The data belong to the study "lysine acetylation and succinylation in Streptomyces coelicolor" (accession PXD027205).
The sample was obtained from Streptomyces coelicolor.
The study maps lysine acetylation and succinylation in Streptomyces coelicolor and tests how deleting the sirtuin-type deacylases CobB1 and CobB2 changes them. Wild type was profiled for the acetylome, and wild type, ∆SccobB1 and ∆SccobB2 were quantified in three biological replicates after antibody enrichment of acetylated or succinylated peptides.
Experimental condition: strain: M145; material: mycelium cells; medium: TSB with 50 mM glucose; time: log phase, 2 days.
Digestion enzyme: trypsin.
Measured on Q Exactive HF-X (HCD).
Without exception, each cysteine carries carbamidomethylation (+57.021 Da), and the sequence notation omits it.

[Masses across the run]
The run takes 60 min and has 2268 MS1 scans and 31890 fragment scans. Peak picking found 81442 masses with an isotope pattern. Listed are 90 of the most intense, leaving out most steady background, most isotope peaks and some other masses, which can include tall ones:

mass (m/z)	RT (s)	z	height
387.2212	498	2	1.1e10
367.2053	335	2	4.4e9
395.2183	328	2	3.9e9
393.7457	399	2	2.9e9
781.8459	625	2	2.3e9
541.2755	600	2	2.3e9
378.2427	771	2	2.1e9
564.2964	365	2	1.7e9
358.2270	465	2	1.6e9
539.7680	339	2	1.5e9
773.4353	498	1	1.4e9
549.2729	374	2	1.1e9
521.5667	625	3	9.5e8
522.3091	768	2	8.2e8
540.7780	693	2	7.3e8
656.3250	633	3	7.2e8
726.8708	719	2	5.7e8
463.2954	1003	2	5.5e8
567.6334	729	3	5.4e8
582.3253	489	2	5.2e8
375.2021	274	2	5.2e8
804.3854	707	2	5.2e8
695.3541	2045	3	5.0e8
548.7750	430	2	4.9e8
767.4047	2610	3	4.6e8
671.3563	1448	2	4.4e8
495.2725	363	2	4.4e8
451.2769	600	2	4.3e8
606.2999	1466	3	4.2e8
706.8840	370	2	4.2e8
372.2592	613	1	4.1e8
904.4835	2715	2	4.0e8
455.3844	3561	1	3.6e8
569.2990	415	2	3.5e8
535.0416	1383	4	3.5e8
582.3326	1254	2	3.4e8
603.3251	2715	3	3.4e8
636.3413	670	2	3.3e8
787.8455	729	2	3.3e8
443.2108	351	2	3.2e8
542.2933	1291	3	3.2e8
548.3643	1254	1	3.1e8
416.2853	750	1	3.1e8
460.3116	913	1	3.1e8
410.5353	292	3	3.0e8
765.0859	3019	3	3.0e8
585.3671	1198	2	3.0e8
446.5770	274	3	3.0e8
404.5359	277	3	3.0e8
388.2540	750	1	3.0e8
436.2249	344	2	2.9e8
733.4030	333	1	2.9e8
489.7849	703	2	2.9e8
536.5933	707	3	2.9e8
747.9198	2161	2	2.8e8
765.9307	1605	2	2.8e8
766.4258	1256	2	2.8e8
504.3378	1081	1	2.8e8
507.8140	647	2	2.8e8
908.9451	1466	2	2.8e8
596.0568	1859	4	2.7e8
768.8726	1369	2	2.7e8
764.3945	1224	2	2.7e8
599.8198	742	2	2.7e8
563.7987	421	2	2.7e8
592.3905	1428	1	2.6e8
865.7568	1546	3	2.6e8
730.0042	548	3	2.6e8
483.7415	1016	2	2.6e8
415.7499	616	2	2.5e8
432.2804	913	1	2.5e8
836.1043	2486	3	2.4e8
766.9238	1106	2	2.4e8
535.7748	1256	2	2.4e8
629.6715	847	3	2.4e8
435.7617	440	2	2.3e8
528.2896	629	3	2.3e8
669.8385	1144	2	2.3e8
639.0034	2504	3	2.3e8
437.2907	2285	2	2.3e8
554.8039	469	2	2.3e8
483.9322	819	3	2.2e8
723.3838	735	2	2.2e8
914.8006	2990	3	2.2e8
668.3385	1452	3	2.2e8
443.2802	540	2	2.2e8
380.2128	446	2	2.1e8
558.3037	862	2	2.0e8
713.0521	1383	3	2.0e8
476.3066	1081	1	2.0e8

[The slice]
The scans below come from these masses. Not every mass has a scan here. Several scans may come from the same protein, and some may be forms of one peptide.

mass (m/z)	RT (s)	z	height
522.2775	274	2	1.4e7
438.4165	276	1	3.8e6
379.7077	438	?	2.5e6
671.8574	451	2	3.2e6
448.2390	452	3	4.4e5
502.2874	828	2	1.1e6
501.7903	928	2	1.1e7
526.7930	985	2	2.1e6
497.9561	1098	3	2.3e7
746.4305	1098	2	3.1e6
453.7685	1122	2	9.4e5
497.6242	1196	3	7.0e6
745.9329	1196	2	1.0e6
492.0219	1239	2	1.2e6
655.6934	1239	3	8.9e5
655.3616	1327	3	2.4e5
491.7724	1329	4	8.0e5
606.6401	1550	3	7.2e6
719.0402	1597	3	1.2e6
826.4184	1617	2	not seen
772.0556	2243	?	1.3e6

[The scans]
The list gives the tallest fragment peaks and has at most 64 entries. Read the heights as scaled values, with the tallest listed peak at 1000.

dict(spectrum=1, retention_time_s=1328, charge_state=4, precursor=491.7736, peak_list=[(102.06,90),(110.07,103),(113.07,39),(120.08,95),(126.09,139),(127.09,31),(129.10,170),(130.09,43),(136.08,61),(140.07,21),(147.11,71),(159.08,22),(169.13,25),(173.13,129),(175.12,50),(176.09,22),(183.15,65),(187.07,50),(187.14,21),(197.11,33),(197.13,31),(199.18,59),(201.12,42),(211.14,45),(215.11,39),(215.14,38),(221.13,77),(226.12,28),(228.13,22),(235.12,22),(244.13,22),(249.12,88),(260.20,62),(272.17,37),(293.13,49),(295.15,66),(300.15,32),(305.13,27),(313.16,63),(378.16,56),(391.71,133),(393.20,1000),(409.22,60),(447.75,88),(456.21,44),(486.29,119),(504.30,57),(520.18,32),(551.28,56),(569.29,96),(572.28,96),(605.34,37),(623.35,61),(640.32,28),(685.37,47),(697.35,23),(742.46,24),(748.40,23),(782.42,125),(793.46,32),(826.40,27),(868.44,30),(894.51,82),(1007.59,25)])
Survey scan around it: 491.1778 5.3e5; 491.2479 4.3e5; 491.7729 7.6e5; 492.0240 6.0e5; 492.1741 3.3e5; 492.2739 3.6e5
Assigned peaks:
147.11  y1
260.20  y2
486.29  y4
623.35  y5
793.46  y6
894.51  y7
447.75  y7++
1007.59  y8
504.30  y8++
129.10  y1-H2O
130.09  y1-NH3
605.34  y5-H2O
456.21  b4-H2O
569.29  b5-H2O
697.35  b7-H2O
826.40  b8-H2O
102.06  a1
300.15  internal-GEL
409.22  internal-TK(ac)H
110.07  H immonium
126.09  K(ac)-NH3 immonium
Peptide call: ETDKLAGELITK(ac)HPELK, probability 90%
From: Transcriptional accessory protein (SCO6743, Q9X7P9)

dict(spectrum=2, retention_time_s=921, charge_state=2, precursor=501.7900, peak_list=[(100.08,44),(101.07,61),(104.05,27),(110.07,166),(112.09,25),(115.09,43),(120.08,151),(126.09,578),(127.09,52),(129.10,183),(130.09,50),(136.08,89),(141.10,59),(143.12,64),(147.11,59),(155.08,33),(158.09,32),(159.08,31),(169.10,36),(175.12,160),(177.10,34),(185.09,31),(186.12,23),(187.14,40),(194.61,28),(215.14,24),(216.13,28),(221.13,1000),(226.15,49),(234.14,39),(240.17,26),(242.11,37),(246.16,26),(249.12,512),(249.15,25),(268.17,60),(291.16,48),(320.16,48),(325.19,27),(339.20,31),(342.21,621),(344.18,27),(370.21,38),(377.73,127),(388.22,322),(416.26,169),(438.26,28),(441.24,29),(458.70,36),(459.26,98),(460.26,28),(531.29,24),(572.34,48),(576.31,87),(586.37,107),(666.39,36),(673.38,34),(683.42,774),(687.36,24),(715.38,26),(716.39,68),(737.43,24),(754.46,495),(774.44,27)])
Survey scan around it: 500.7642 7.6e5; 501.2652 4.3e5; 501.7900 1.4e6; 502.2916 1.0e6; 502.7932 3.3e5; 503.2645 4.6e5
Assigned peaks:
175.12  y1
246.16  y2
416.26  y4
586.37  y5
683.42  y6
342.21  y6++
754.46  y7
377.73  y7++
249.12  b2
320.16  b3
158.09  y1-NH3
666.39  y6-NH3
737.43  y7-NH3
370.21  b7-H2O++
221.13  a2
141.10  internal-AP-CO
169.10  internal-AP
240.17  internal-PK(ac)-CO
268.17  internal-PK(ac)
325.19  internal-PK(ac)G
339.20  internal-APK(ac)
112.09  R-NH3 immonium
120.08  F immonium
126.09  K(ac)-NH3 immonium
143.12  K(ac) immonium
Peptide call: TFAPK(ac)GLAR, probability 99%
From: SRPBCC family protein (SCO6482, Q9ZBJ2)

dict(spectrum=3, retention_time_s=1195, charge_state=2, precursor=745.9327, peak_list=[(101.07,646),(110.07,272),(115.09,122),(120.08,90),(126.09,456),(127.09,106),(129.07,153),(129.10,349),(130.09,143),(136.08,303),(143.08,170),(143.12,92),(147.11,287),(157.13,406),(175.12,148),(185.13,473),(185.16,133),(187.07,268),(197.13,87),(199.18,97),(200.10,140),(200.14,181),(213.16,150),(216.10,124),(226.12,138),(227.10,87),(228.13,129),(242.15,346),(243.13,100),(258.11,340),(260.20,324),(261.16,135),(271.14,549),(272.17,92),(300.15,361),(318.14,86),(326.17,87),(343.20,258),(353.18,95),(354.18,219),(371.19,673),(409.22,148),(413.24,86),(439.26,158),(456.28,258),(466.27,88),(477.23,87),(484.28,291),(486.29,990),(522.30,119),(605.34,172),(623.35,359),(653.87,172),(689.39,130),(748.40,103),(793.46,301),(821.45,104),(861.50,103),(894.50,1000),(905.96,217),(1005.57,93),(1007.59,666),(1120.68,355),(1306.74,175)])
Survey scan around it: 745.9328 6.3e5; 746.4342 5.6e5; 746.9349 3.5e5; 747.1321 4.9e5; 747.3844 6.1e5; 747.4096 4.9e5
Against scan 1, the neutral mass is about 473.21 Da lighter. Shared peaks include that scan's y1, y2, y4, y5, y6, y7 and y8.
Assigned peaks:
147.11  y1
260.20  y2
486.29  y4
623.35  y5
793.46  y6
894.50  y7
1007.59  y8
1120.68  y9
1306.74  y11
653.87  y11++
689.39  y12++
185.13  b2
242.15  b3
371.19  b4
484.28  b5
1005.57  b9
129.10  y1-H2O
130.09  y1-NH3
605.34  y5-H2O
353.18  b4-H2O
466.27  b5-H2O
157.13  a2
343.20  a4
456.28  a5
101.07  internal-AG-CO
129.07  internal-AG
187.07  internal-GE
227.10  internal-PE
243.13  internal-EL
258.11  internal-AGE
300.15  internal-GEL
409.22  internal-TK(ac)H
413.24  internal-GELI
522.30  internal-ITK(ac)H
110.07  H immonium
126.09  K(ac)-NH3 immonium
143.12  K(ac) immonium
Peptide call: LAGELITK(ac)HPELK, probability 99%
From: Transcriptional accessory protein (SCO6743, Q9X7P9)

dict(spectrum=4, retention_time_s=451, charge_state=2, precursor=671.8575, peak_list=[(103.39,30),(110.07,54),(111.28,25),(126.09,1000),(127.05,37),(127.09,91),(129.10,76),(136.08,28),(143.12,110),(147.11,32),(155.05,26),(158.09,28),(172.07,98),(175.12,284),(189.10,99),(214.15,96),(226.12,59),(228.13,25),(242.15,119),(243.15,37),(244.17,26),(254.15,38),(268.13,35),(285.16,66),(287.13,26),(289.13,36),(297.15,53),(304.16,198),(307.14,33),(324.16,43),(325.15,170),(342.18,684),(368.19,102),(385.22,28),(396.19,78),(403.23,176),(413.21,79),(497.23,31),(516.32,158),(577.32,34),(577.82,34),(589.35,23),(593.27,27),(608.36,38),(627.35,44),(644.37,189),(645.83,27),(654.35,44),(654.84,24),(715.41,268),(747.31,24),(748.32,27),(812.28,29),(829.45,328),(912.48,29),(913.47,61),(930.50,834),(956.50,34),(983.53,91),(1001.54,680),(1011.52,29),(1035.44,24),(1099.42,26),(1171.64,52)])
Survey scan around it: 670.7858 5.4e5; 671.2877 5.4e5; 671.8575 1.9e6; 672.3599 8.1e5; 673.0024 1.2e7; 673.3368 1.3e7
Assigned peaks:
175.12  y1
304.16  y2
403.23  y3
516.32  y4
644.37  y5
715.41  y6
829.45  y7
930.50  y8
1001.54  y9
1171.64  y10
172.07  b2
342.18  b3
413.21  b4
158.09  y1-NH3
287.13  y2-NH3
385.22  y3-H2O
627.35  y5-NH3
912.48  y8-H2O
913.47  y8-NH3
983.53  y9-H2O
577.32  y10-H2O++
155.05  b2-NH3
324.16  b3-H2O
325.15  b3-NH3
396.19  b4-NH3
497.23  b5-NH3
214.15  internal-K(ac)A-CO
242.15  internal-K(ac)A
285.16  internal-NK(ac)
126.09  K(ac)-NH3 immonium
143.12  K(ac) immonium
Peptide call: GNK(ac)ATNAQLVER, probability 99%
From: 3-keto-5-aminohexanoate cleavage protein (SCO6298, Q93RX4)

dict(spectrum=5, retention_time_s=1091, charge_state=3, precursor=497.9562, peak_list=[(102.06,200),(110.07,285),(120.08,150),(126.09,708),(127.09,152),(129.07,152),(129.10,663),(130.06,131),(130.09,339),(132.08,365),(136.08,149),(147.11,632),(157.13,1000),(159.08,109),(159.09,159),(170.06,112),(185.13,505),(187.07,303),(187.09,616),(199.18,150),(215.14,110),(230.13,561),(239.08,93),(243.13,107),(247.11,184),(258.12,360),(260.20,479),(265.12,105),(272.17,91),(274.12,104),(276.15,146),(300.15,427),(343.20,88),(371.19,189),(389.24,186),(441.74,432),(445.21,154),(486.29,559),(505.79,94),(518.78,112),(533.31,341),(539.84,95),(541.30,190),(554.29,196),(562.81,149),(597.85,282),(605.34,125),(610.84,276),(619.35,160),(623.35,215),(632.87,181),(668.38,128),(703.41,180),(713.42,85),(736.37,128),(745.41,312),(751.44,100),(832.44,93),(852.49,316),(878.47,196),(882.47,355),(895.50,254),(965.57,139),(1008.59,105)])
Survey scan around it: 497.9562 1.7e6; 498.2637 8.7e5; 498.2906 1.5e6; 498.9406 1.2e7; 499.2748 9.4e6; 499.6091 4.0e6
Assigned peaks: -
Peptide call: no peptide assigned

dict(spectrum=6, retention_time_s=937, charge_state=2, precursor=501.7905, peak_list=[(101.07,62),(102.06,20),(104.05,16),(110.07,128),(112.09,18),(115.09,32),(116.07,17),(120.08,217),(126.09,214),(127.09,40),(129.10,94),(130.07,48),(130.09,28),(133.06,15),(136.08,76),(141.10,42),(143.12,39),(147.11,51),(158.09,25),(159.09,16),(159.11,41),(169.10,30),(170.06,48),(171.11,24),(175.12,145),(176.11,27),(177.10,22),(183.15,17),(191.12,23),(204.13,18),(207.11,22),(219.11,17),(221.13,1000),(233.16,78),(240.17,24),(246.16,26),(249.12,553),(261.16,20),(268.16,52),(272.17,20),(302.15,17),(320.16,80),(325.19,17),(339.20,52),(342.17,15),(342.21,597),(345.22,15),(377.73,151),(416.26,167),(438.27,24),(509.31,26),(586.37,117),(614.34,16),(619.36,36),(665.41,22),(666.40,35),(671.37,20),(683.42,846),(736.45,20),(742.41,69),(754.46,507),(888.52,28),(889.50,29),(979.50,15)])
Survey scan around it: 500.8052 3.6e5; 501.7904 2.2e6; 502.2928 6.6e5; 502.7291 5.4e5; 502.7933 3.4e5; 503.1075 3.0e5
The same precursor as scan 2 and at about the same time. Shared peaks include scan 2's y1, y2, y4, y5, y6, y6++, y7 and y7++.
Assigned peaks:
175.12  y1
246.16  y2
416.26  y4
586.37  y5
683.42  y6
342.21  y6++
754.46  y7
377.73  y7++
249.12  b2
320.16  b3
158.09  y1-NH3
666.40  y6-NH3
302.15  b3-H2O
221.13  a2
141.10  internal-AP-CO
169.10  internal-AP
171.11  internal-GL
191.12  internal-FA-CO
219.11  internal-FA
240.17  internal-PK(ac)-CO
268.16  internal-PK(ac)
325.19  internal-PK(ac)G
339.20  internal-APK(ac)
438.27  internal-PK(ac)GL
509.31  internal-PK(ac)GLA
112.09  R-NH3 immonium
120.08  F immonium
126.09  K(ac)-NH3 immonium
143.12  K(ac) immonium
Peptide call: TFAPK(ac)GLAR, probability 99%
From: SRPBCC family protein (SCO6482, Q9ZBJ2)

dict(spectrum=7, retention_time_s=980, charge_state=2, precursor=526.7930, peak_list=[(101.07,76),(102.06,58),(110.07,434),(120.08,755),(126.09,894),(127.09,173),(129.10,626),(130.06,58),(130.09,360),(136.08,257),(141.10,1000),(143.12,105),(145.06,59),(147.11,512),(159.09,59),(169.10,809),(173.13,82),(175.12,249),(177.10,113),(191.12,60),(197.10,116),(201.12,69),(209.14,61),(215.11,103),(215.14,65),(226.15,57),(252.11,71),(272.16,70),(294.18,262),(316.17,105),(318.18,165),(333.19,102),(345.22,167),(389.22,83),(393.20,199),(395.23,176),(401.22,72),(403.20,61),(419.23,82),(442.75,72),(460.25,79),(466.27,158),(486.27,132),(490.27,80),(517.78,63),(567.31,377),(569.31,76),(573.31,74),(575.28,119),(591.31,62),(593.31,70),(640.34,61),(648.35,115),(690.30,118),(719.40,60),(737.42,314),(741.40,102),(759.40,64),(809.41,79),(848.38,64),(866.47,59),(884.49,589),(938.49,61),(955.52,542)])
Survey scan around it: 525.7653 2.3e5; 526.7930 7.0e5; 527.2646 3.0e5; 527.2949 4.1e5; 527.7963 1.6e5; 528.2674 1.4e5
Assigned peaks:
147.11  y1
294.18  y2
395.23  y3
466.27  y4
567.31  y5
737.42  y6
884.49  y7
442.75  y7++
955.52  y8
169.10  b2
316.17  b3
486.27  b4
759.40  b7
129.10  y1-H2O
130.09  y1-NH3
719.40  y6-H2O
866.47  y7-H2O
569.31  b5-H2O
640.34  b6-H2O
741.40  b7-H2O
141.10  a2
272.16  internal-K(ac)T
318.18  internal-FK(ac)
389.22  internal-AFK(ac)
401.22  internal-FK(ac)T-H2O
419.23  internal-FK(ac)T
490.27  internal-AFK(ac)T
120.08  F immonium
126.09  K(ac)-NH3 immonium
143.12  K(ac) immonium
Peptide call: PAFK(ac)TATFK, probability 99%
From: Transcriptional accessory protein (SCO6743, Q9X7P9)

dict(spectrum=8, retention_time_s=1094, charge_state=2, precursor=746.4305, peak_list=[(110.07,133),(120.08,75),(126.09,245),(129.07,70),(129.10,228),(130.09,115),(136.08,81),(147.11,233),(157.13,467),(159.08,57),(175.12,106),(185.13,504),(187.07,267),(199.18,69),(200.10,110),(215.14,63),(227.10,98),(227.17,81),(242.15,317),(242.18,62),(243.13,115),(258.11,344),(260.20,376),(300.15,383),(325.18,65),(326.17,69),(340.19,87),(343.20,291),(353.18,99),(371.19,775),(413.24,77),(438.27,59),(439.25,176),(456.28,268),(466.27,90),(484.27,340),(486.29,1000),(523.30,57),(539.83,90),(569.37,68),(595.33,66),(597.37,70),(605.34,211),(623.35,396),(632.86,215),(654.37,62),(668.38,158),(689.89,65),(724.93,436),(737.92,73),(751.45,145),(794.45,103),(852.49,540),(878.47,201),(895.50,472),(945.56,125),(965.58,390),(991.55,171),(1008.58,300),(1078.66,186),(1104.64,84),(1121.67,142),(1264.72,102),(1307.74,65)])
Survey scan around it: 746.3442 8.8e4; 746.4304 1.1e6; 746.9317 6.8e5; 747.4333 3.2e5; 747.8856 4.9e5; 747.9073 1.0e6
Against scan 3, this peptide measures about 1.00 Da heavier. Shared peaks include scan 3's b2, b3, b4, b5, y1, y2, y4 and y5. Shifted by that mass, divided by the ion's charge: that scan's y6 to 794.45, y7 to 895.50, y8 to 1008.58, y9 to 1121.67, y11++ to 654.37.
Assigned peaks:
147.11  y1
260.20  y2
486.29  y4
623.35  y5
794.45  y6
895.50  y7
1008.58  y8
1121.67  y9
654.37  y11++
689.89  y12++
185.13  b2
242.15  b3
371.19  b4
484.27  b5
597.37  b6
129.10  y1-H2O
130.09  y1-NH3
242.18  y2-H2O
605.34  y5-H2O
878.47  y7-NH3
991.55  y8-NH3
1104.64  y9-NH3
353.18  b4-H2O
466.27  b5-H2O
157.13  a2
343.20  a4
456.28  a5
569.37  a6
737.92  prec-NH3++
129.07  internal-AG
159.08  internal-GE-CO
187.07  internal-GE
199.18  internal-LI-CO
215.14  internal-IT
227.10  internal-PE
227.17  internal-LI
243.13  internal-EL
258.11  internal-AGE
300.15  internal-GEL
340.19  internal-PEL
413.24  internal-GELI
523.30  internal-ITK(carb)H
110.07  H immonium
Peptide call: LAGELITK(carb)HPELK, probability 90%
From: Transcriptional accessory protein (SCO6743, Q9X7P9)

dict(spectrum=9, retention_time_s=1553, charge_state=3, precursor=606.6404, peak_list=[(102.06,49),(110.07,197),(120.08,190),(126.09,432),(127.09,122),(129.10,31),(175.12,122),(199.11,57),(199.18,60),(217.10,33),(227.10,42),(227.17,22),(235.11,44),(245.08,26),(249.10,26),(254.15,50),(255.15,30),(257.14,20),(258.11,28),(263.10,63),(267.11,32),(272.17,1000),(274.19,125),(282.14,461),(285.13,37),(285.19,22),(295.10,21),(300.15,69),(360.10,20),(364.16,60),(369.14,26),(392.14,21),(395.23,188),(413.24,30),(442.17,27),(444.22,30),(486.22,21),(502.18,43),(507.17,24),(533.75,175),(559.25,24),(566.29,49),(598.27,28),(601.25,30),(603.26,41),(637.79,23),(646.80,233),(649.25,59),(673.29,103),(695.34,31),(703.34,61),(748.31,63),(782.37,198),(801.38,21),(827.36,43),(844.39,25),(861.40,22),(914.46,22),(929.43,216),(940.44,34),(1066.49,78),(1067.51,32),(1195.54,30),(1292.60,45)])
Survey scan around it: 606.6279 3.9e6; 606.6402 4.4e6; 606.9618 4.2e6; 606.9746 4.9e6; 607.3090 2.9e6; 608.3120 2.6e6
Assigned peaks:
175.12  y1
274.19  y2
566.29  y4
695.34  y5
782.37  y6
929.43  y7
1066.49  y8
533.75  y8++
1195.54  y9
598.27  y9++
1292.60  y10
646.80  y10++
703.34  y11++
300.15  b2
413.24  b3
637.79  y10-H2O++
282.14  b2-H2O
395.23  b3-H2O
102.06  a1
199.11  internal-PE-CO
199.18  internal-LL-CO
217.10  internal-FS-H2O
227.10  internal-PE
227.17  internal-LL
235.11  internal-FS
249.10  internal-EH-H2O
257.14  internal-HF-CO
267.11  internal-EH
285.13  internal-HF
364.16  internal-PEH
110.07  H immonium
120.08  F immonium
126.09  K(ac)-NH3 immonium
Peptide call: EK(ac)LLPEHFSEYEVR, probability 99%
From: SRPBCC family protein (SCO6482, Q9ZBJ2)

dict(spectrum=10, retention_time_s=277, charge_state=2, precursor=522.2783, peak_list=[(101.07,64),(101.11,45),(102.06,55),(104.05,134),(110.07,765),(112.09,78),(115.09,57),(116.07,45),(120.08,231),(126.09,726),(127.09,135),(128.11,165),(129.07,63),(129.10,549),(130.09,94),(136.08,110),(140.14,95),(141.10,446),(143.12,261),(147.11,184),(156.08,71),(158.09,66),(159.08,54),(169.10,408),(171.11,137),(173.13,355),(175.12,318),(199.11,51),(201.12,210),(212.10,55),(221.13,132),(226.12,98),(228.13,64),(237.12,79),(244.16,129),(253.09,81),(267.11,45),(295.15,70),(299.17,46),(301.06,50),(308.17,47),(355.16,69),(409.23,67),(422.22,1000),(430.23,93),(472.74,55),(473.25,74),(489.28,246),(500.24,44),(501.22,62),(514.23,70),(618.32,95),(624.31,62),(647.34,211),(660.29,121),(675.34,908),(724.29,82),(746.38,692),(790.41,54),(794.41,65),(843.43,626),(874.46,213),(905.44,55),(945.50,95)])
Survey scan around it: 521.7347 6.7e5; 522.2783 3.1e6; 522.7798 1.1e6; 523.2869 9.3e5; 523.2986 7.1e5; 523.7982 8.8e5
Assigned peaks:
175.12  y1
489.28  y4
618.32  y5
675.34  y6
746.38  y7
843.43  y8
422.22  y8++
472.74  y9++
201.12  b2
158.09  y1-NH3
173.13  a2
226.12  internal-PAG
355.16  internal-PAGE
102.06  E immonium
112.09  R-NH3 immonium
126.09  K(ac)-NH3 immonium
143.12  K(ac) immonium
Peptide call: VTPAGEGK(ac)SR, probability 98%
From: SRPBCC family protein (SCO6482, Q9ZBJ2)

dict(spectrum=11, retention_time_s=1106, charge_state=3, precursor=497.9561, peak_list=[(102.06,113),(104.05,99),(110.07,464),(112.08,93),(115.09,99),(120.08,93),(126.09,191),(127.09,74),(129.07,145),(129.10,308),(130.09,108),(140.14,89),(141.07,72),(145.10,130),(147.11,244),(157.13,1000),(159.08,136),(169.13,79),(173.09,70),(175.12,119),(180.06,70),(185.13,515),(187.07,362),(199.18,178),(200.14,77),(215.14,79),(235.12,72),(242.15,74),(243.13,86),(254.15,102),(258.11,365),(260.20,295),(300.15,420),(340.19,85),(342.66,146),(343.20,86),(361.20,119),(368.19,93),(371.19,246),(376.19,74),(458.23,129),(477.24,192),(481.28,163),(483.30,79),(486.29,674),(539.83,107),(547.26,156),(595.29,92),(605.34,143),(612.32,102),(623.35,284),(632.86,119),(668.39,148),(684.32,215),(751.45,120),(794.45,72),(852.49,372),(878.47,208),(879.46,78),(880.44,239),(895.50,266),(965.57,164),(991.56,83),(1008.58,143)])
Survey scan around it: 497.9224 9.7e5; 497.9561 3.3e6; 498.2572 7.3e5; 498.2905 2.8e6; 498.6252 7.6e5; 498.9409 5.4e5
Same neutral mass as scan 8, in a different charge state and at about the same time. Shared peaks include that scan's b4, y1, y2, y4, y5, y6, y7 and y8.
Assigned peaks:
147.11  y1
260.20  y2
486.29  y4
623.35  y5
794.45  y6
895.50  y7
1008.58  y8
185.13  b2
242.15  b3
371.19  b4
129.10  y1-H2O
130.09  y1-NH3
605.34  y5-H2O
878.47  y7-NH3
991.56  y8-NH3
157.13  a2
129.07  internal-AG
159.08  internal-GE-CO
187.07  internal-GE
215.14  internal-IT
235.12  internal-HP
243.13  internal-EL
258.11  internal-AGE
300.15  internal-GEL
340.19  internal-PEL
477.24  internal-HPEL
102.06  E immonium
110.07  H immonium
Peptide call: LAGELITK(carb)HPELK, probability 70%; or (carb)-LAGELITKHPELK, probability 10%
Positional isomers that this scan does not fully resolve.
From: Transcriptional accessory protein (SCO6743, Q9X7P9), if the peptide is right

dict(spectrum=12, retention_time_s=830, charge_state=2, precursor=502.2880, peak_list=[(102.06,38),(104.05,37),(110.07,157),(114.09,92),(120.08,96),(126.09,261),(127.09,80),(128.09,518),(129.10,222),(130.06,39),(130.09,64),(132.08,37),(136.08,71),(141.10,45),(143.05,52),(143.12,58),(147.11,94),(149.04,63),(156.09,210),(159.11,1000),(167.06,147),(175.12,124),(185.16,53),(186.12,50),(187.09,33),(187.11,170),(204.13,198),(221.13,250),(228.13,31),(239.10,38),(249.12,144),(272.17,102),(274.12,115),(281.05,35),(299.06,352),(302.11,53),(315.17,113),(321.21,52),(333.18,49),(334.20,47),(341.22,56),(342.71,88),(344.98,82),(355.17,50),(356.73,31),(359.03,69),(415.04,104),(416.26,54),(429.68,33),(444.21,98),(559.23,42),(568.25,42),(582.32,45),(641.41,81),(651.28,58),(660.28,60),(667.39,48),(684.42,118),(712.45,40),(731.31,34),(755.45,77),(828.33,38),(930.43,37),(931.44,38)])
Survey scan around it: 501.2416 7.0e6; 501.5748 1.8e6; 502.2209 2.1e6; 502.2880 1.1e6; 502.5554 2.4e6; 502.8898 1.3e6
Against scan 6, this peptide measures about 1.00 Da heavier. The peaks in common include scan 6's b2, y1 and y4. Moved by the same mass, divided by the ion's charge: scan 6's y6 to 684.42, y6++ to 342.71, y7 to 755.45.
Assigned peaks:
175.12  y1
416.26  y4
684.42  y6
342.71  y6++
755.45  y7
249.12  b2
667.39  y6-NH3
334.20  y6-NH3++
221.13  a2
120.08  F immonium
Peptide call: TFAPK(carb)GLAR, probability 55%
From: SRPBCC family protein (SCO6482, Q9ZBJ2), if the peptide is right

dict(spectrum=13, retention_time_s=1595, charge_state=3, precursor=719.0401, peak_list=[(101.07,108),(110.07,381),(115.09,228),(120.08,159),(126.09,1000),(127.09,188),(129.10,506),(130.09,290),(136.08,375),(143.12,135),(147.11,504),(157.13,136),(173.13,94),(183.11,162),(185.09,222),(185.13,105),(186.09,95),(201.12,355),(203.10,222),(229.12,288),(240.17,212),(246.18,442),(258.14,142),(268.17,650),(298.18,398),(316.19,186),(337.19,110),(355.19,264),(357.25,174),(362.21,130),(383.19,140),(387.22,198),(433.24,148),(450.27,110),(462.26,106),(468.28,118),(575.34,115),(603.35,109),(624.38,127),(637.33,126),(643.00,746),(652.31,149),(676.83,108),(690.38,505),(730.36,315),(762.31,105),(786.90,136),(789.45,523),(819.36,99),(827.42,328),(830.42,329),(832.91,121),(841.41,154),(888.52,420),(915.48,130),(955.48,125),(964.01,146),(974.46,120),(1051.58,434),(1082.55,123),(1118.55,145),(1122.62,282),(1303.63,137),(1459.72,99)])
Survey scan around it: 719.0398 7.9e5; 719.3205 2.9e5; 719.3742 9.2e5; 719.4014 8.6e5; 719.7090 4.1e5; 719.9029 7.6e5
Assigned peaks:
147.11  y1
246.18  y2
462.26  y4
575.34  y5
827.42  y7
955.48  y8
1118.55  y9
1303.63  y11
652.31  y11++
1459.72  y13
730.36  y13++
786.90  y14++
830.42  y15++
915.48  y16++
964.01  y17++
643.00  y17+++
229.12  b2
129.10  y1-H2O
130.09  y1-NH3
201.12  a2
298.18  a3
258.14  internal-SIG
383.19  internal-DPK(ac)
468.28  internal-PK(ac)SI
101.07  Q immonium
110.07  H immonium
126.09  K(ac)-NH3 immonium
136.08  Y immonium
143.12  K(ac) immonium
Peptide call: IDPK(ac)SIGVGQYQHDLSEVK, probability 99%
From: Transcriptional accessory protein (SCO6743, Q9X7P9)

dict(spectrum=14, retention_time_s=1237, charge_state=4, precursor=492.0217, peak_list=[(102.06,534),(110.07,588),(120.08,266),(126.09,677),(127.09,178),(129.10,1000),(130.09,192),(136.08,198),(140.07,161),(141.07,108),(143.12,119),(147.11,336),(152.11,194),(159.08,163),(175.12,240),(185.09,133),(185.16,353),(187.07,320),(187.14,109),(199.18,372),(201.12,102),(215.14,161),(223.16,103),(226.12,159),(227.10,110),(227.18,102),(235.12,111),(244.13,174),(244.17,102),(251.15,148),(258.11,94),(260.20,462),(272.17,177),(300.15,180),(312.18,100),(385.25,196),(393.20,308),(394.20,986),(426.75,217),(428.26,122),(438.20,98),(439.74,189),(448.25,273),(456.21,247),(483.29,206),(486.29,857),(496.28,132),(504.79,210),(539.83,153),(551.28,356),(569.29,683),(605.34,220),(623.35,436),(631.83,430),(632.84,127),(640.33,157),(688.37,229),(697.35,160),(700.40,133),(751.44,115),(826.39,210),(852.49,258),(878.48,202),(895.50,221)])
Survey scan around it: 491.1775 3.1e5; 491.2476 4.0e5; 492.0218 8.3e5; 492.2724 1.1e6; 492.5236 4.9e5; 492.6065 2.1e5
Assigned peaks: -
Peptide call: unknown

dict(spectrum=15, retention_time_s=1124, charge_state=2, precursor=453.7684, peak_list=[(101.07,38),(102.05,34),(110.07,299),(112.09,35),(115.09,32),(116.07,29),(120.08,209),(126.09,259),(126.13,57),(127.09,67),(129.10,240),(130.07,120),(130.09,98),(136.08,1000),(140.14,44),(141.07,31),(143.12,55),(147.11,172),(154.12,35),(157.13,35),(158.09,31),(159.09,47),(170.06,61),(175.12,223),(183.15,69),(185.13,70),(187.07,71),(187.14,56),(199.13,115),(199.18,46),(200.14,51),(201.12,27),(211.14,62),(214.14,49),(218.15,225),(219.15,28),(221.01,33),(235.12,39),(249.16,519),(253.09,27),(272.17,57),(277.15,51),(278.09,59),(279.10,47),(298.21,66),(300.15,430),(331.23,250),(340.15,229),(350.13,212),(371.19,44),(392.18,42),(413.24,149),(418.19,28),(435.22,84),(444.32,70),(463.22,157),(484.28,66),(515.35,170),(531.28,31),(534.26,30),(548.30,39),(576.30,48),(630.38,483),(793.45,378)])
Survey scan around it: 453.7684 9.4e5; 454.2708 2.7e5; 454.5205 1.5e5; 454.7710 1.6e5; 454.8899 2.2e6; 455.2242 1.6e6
Assigned peaks:
147.11  y1
218.15  y2
331.23  y3
444.32  y4
515.35  y5
630.38  y6
793.45  y7
277.15  b2
392.18  b3
463.22  b4
576.30  b5
129.10  y1-H2O
130.09  y1-NH3
200.14  y2-H2O
201.12  y2-NH3
249.16  a2
435.22  a4
548.30  a5
157.13  internal-AL-CO
185.13  internal-AL
187.07  internal-DA
279.10  internal-YD
298.21  internal-ALL
300.15  internal-DAL
350.13  internal-YDA
413.24  internal-DALL
136.08  Y immonium
Peptide call: IYDALLAK, probability 99%
From: SRPBCC family protein (SCO6482, Q9ZBJ2)

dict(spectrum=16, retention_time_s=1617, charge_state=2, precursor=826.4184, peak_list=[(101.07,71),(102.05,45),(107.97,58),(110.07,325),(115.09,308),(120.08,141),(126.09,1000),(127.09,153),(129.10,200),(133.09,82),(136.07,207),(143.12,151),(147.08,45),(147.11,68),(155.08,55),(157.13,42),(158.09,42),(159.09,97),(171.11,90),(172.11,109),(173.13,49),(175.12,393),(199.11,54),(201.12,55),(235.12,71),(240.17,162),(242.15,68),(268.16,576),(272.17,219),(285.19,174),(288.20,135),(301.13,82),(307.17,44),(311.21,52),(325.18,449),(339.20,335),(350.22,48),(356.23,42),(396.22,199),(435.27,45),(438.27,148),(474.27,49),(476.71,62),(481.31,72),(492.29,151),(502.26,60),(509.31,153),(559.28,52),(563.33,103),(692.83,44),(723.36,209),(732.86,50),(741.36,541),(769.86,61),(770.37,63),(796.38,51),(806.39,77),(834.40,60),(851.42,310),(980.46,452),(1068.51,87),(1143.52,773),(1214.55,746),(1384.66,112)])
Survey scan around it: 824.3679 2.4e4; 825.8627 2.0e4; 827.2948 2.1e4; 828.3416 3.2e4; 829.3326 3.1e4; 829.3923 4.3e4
Assigned peaks:
175.12  y1
288.20  y2
435.27  y3
492.29  y4
563.33  y5
723.36  y6
851.42  y7
980.46  y8
1143.52  y9
1214.55  y10
1384.66  y11
692.83  y11++
741.36  y12++
769.86  y13++
171.11  b2
268.16  b3
438.27  b4
509.31  b5
158.09  y1-NH3
143.12  a2
240.17  a3
481.31  a5
127.09  internal-GP-CO
155.08  internal-GP
242.15  internal-K(ac)A
325.18  internal-GPK(ac)
339.20  internal-PK(ac)A
396.22  internal-GPK(ac)A
502.26  internal-PK(ac)AY
101.07  Q immonium
102.05  E immonium
120.08  F immonium
126.09  K(ac)-NH3 immonium
136.07  Y immonium
770.37  y13++ isotope
Peptide call: LGPK(ac)AYEQCAGFLR, probability 99%
From: Transcriptional accessory protein (SCO6743, Q9X7P9)

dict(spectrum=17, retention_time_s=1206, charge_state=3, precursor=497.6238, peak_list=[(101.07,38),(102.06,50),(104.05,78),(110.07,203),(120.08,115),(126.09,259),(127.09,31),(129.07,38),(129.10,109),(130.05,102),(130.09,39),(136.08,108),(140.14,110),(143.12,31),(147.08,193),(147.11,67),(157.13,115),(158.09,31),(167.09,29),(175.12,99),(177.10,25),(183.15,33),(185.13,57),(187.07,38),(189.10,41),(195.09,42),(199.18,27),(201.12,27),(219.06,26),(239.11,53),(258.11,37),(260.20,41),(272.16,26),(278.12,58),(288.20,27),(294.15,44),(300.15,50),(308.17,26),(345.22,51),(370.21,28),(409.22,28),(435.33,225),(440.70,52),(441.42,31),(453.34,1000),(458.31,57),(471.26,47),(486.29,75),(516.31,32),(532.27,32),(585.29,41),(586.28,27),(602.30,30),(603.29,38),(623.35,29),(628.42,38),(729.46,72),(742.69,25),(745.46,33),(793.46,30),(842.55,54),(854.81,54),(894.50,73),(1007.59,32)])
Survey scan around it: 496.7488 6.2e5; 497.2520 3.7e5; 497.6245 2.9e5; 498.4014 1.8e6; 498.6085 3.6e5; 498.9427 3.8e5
The same neutral mass as scan 3, at another charge and at about the same time. Recurring here: that scan's b2, y1, y2, y4, y5, y6, y7 and y8.
Assigned peaks:
147.11  y1
260.20  y2
486.29  y4
623.35  y5
793.46  y6
894.50  y7
1007.59  y8
185.13  b2
129.10  y1-H2O
130.09  y1-NH3
157.13  a2
102.06  E immonium
110.07  H immonium
126.09  K(ac)-NH3 immonium
143.12  K(ac) immonium
Peptide call: LAGELITK(ac)HPELK, probability 99%
From: Transcriptional accessory protein (SCO6743, Q9X7P9)

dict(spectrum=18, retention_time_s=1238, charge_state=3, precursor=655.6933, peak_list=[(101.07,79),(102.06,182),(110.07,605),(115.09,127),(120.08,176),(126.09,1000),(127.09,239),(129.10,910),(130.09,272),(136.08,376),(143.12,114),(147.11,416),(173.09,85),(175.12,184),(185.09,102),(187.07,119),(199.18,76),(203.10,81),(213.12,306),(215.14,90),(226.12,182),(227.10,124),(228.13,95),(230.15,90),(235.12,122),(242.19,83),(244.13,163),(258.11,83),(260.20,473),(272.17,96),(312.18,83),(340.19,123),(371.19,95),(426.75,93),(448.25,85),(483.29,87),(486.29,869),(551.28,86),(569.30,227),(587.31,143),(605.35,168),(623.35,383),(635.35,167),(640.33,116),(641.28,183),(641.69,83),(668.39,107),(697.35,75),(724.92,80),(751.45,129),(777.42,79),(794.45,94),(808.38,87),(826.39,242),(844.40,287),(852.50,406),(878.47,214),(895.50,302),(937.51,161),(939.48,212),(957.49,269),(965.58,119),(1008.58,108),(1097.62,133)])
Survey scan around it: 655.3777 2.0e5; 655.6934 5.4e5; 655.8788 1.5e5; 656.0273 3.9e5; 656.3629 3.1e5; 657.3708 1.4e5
Against scan 8, this peptide measures about 473.21 Da heavier. Shared peaks include that scan's y1, y2, y4, y5, y6, y7 and y8. Moved by the same mass: scan 8's b4 to 844.40 (b8 here), b5 to 957.49 (b9 here).
Assigned peaks:
147.11  y1
260.20  y2
486.29  y4
623.35  y5
312.18  y5++
794.45  y6
895.50  y7
448.25  y7++
1008.58  y8
587.31  b5
844.40  b8
957.49  b9
129.10  y1-H2O
130.09  y1-NH3
242.19  y2-H2O
777.42  y6-NH3
878.47  y7-NH3
569.30  b5-H2O
640.33  b6-H2O
697.35  b7-H2O
826.39  b8-H2O
939.48  b9-H2O
102.06  a1
203.10  a2
187.07  internal-GE
215.14  internal-IT
227.10  internal-PE
235.12  internal-HP
244.13  internal-DK
258.11  internal-AGE
340.19  internal-PEL
110.07  H immonium
Peptide call: ETDKLAGELITK(carb)HPELK, probability 85%
From: Transcriptional accessory protein (SCO6743, Q9X7P9)

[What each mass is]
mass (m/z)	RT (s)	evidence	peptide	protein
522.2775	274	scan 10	VTPAGEGK(ac)SR	SRPBCC family protein (Q9ZBJ2)
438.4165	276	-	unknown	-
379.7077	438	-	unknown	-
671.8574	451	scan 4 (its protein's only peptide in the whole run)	GNK(ac)ATNAQLVER	3-keto-5-aminohexanoate cleavage protein (Q93RX4) (rests on one peptide)
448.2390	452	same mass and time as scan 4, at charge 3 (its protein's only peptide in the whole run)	GNK(ac)ATNAQLVER	3-keto-5-aminohexanoate cleavage protein (Q93RX4) (rests on one peptide)
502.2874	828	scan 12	TFAPK(carb)GLAR (uncertain)	SRPBCC family protein (Q9ZBJ2), if the peptide is right
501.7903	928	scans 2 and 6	TFAPK(ac)GLAR	SRPBCC family protein (Q9ZBJ2)
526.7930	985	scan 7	PAFK(ac)TATFK	Transcriptional accessory protein (Q9X7P9)
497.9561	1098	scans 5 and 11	LAGELITK(carb)HPELK (uncertain)	Transcriptional accessory protein (Q9X7P9), if the peptide is right
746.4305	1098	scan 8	LAGELITK(carb)HPELK	Transcriptional accessory protein (Q9X7P9)
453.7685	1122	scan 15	IYDALLAK	SRPBCC family protein (Q9ZBJ2)
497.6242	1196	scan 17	LAGELITK(ac)HPELK	Transcriptional accessory protein (Q9X7P9)
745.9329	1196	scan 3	LAGELITK(ac)HPELK	Transcriptional accessory protein (Q9X7P9)
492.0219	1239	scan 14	unknown	-
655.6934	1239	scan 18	ETDKLAGELITK(carb)HPELK	Transcriptional accessory protein (Q9X7P9)
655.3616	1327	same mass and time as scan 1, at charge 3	ETDKLAGELITK(ac)HPELK	Transcriptional accessory protein (Q9X7P9)
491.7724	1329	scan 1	ETDKLAGELITK(ac)HPELK	Transcriptional accessory protein (Q9X7P9)
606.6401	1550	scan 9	EK(ac)LLPEHFSEYEVR	SRPBCC family protein (Q9ZBJ2)
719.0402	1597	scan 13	IDPK(ac)SIGVGQYQHDLSEVK	Transcriptional accessory protein (Q9X7P9)
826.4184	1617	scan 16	LGPK(ac)AYEQCAGFLR	Transcriptional accessory protein (Q9X7P9)
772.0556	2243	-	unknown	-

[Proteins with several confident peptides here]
- Scans 1, 3, 7, 8, 13, 16, 17 and 18: 5 peptides of Transcriptional accessory protein (SCO6743, Q9X7P9). These scans cover residues 395-411, 462-480, 544-557 and 633-641 of its 780 residues. Scan 11 may belong here too.
- Scans 2, 6, 9, 10 and 15: 4 peptides of SRPBCC family protein (SCO6482, Q9ZBJ2). These scans cover residues 31-44, 95-104 and 124-140 of its 147 residues. Scan 12 may belong here too.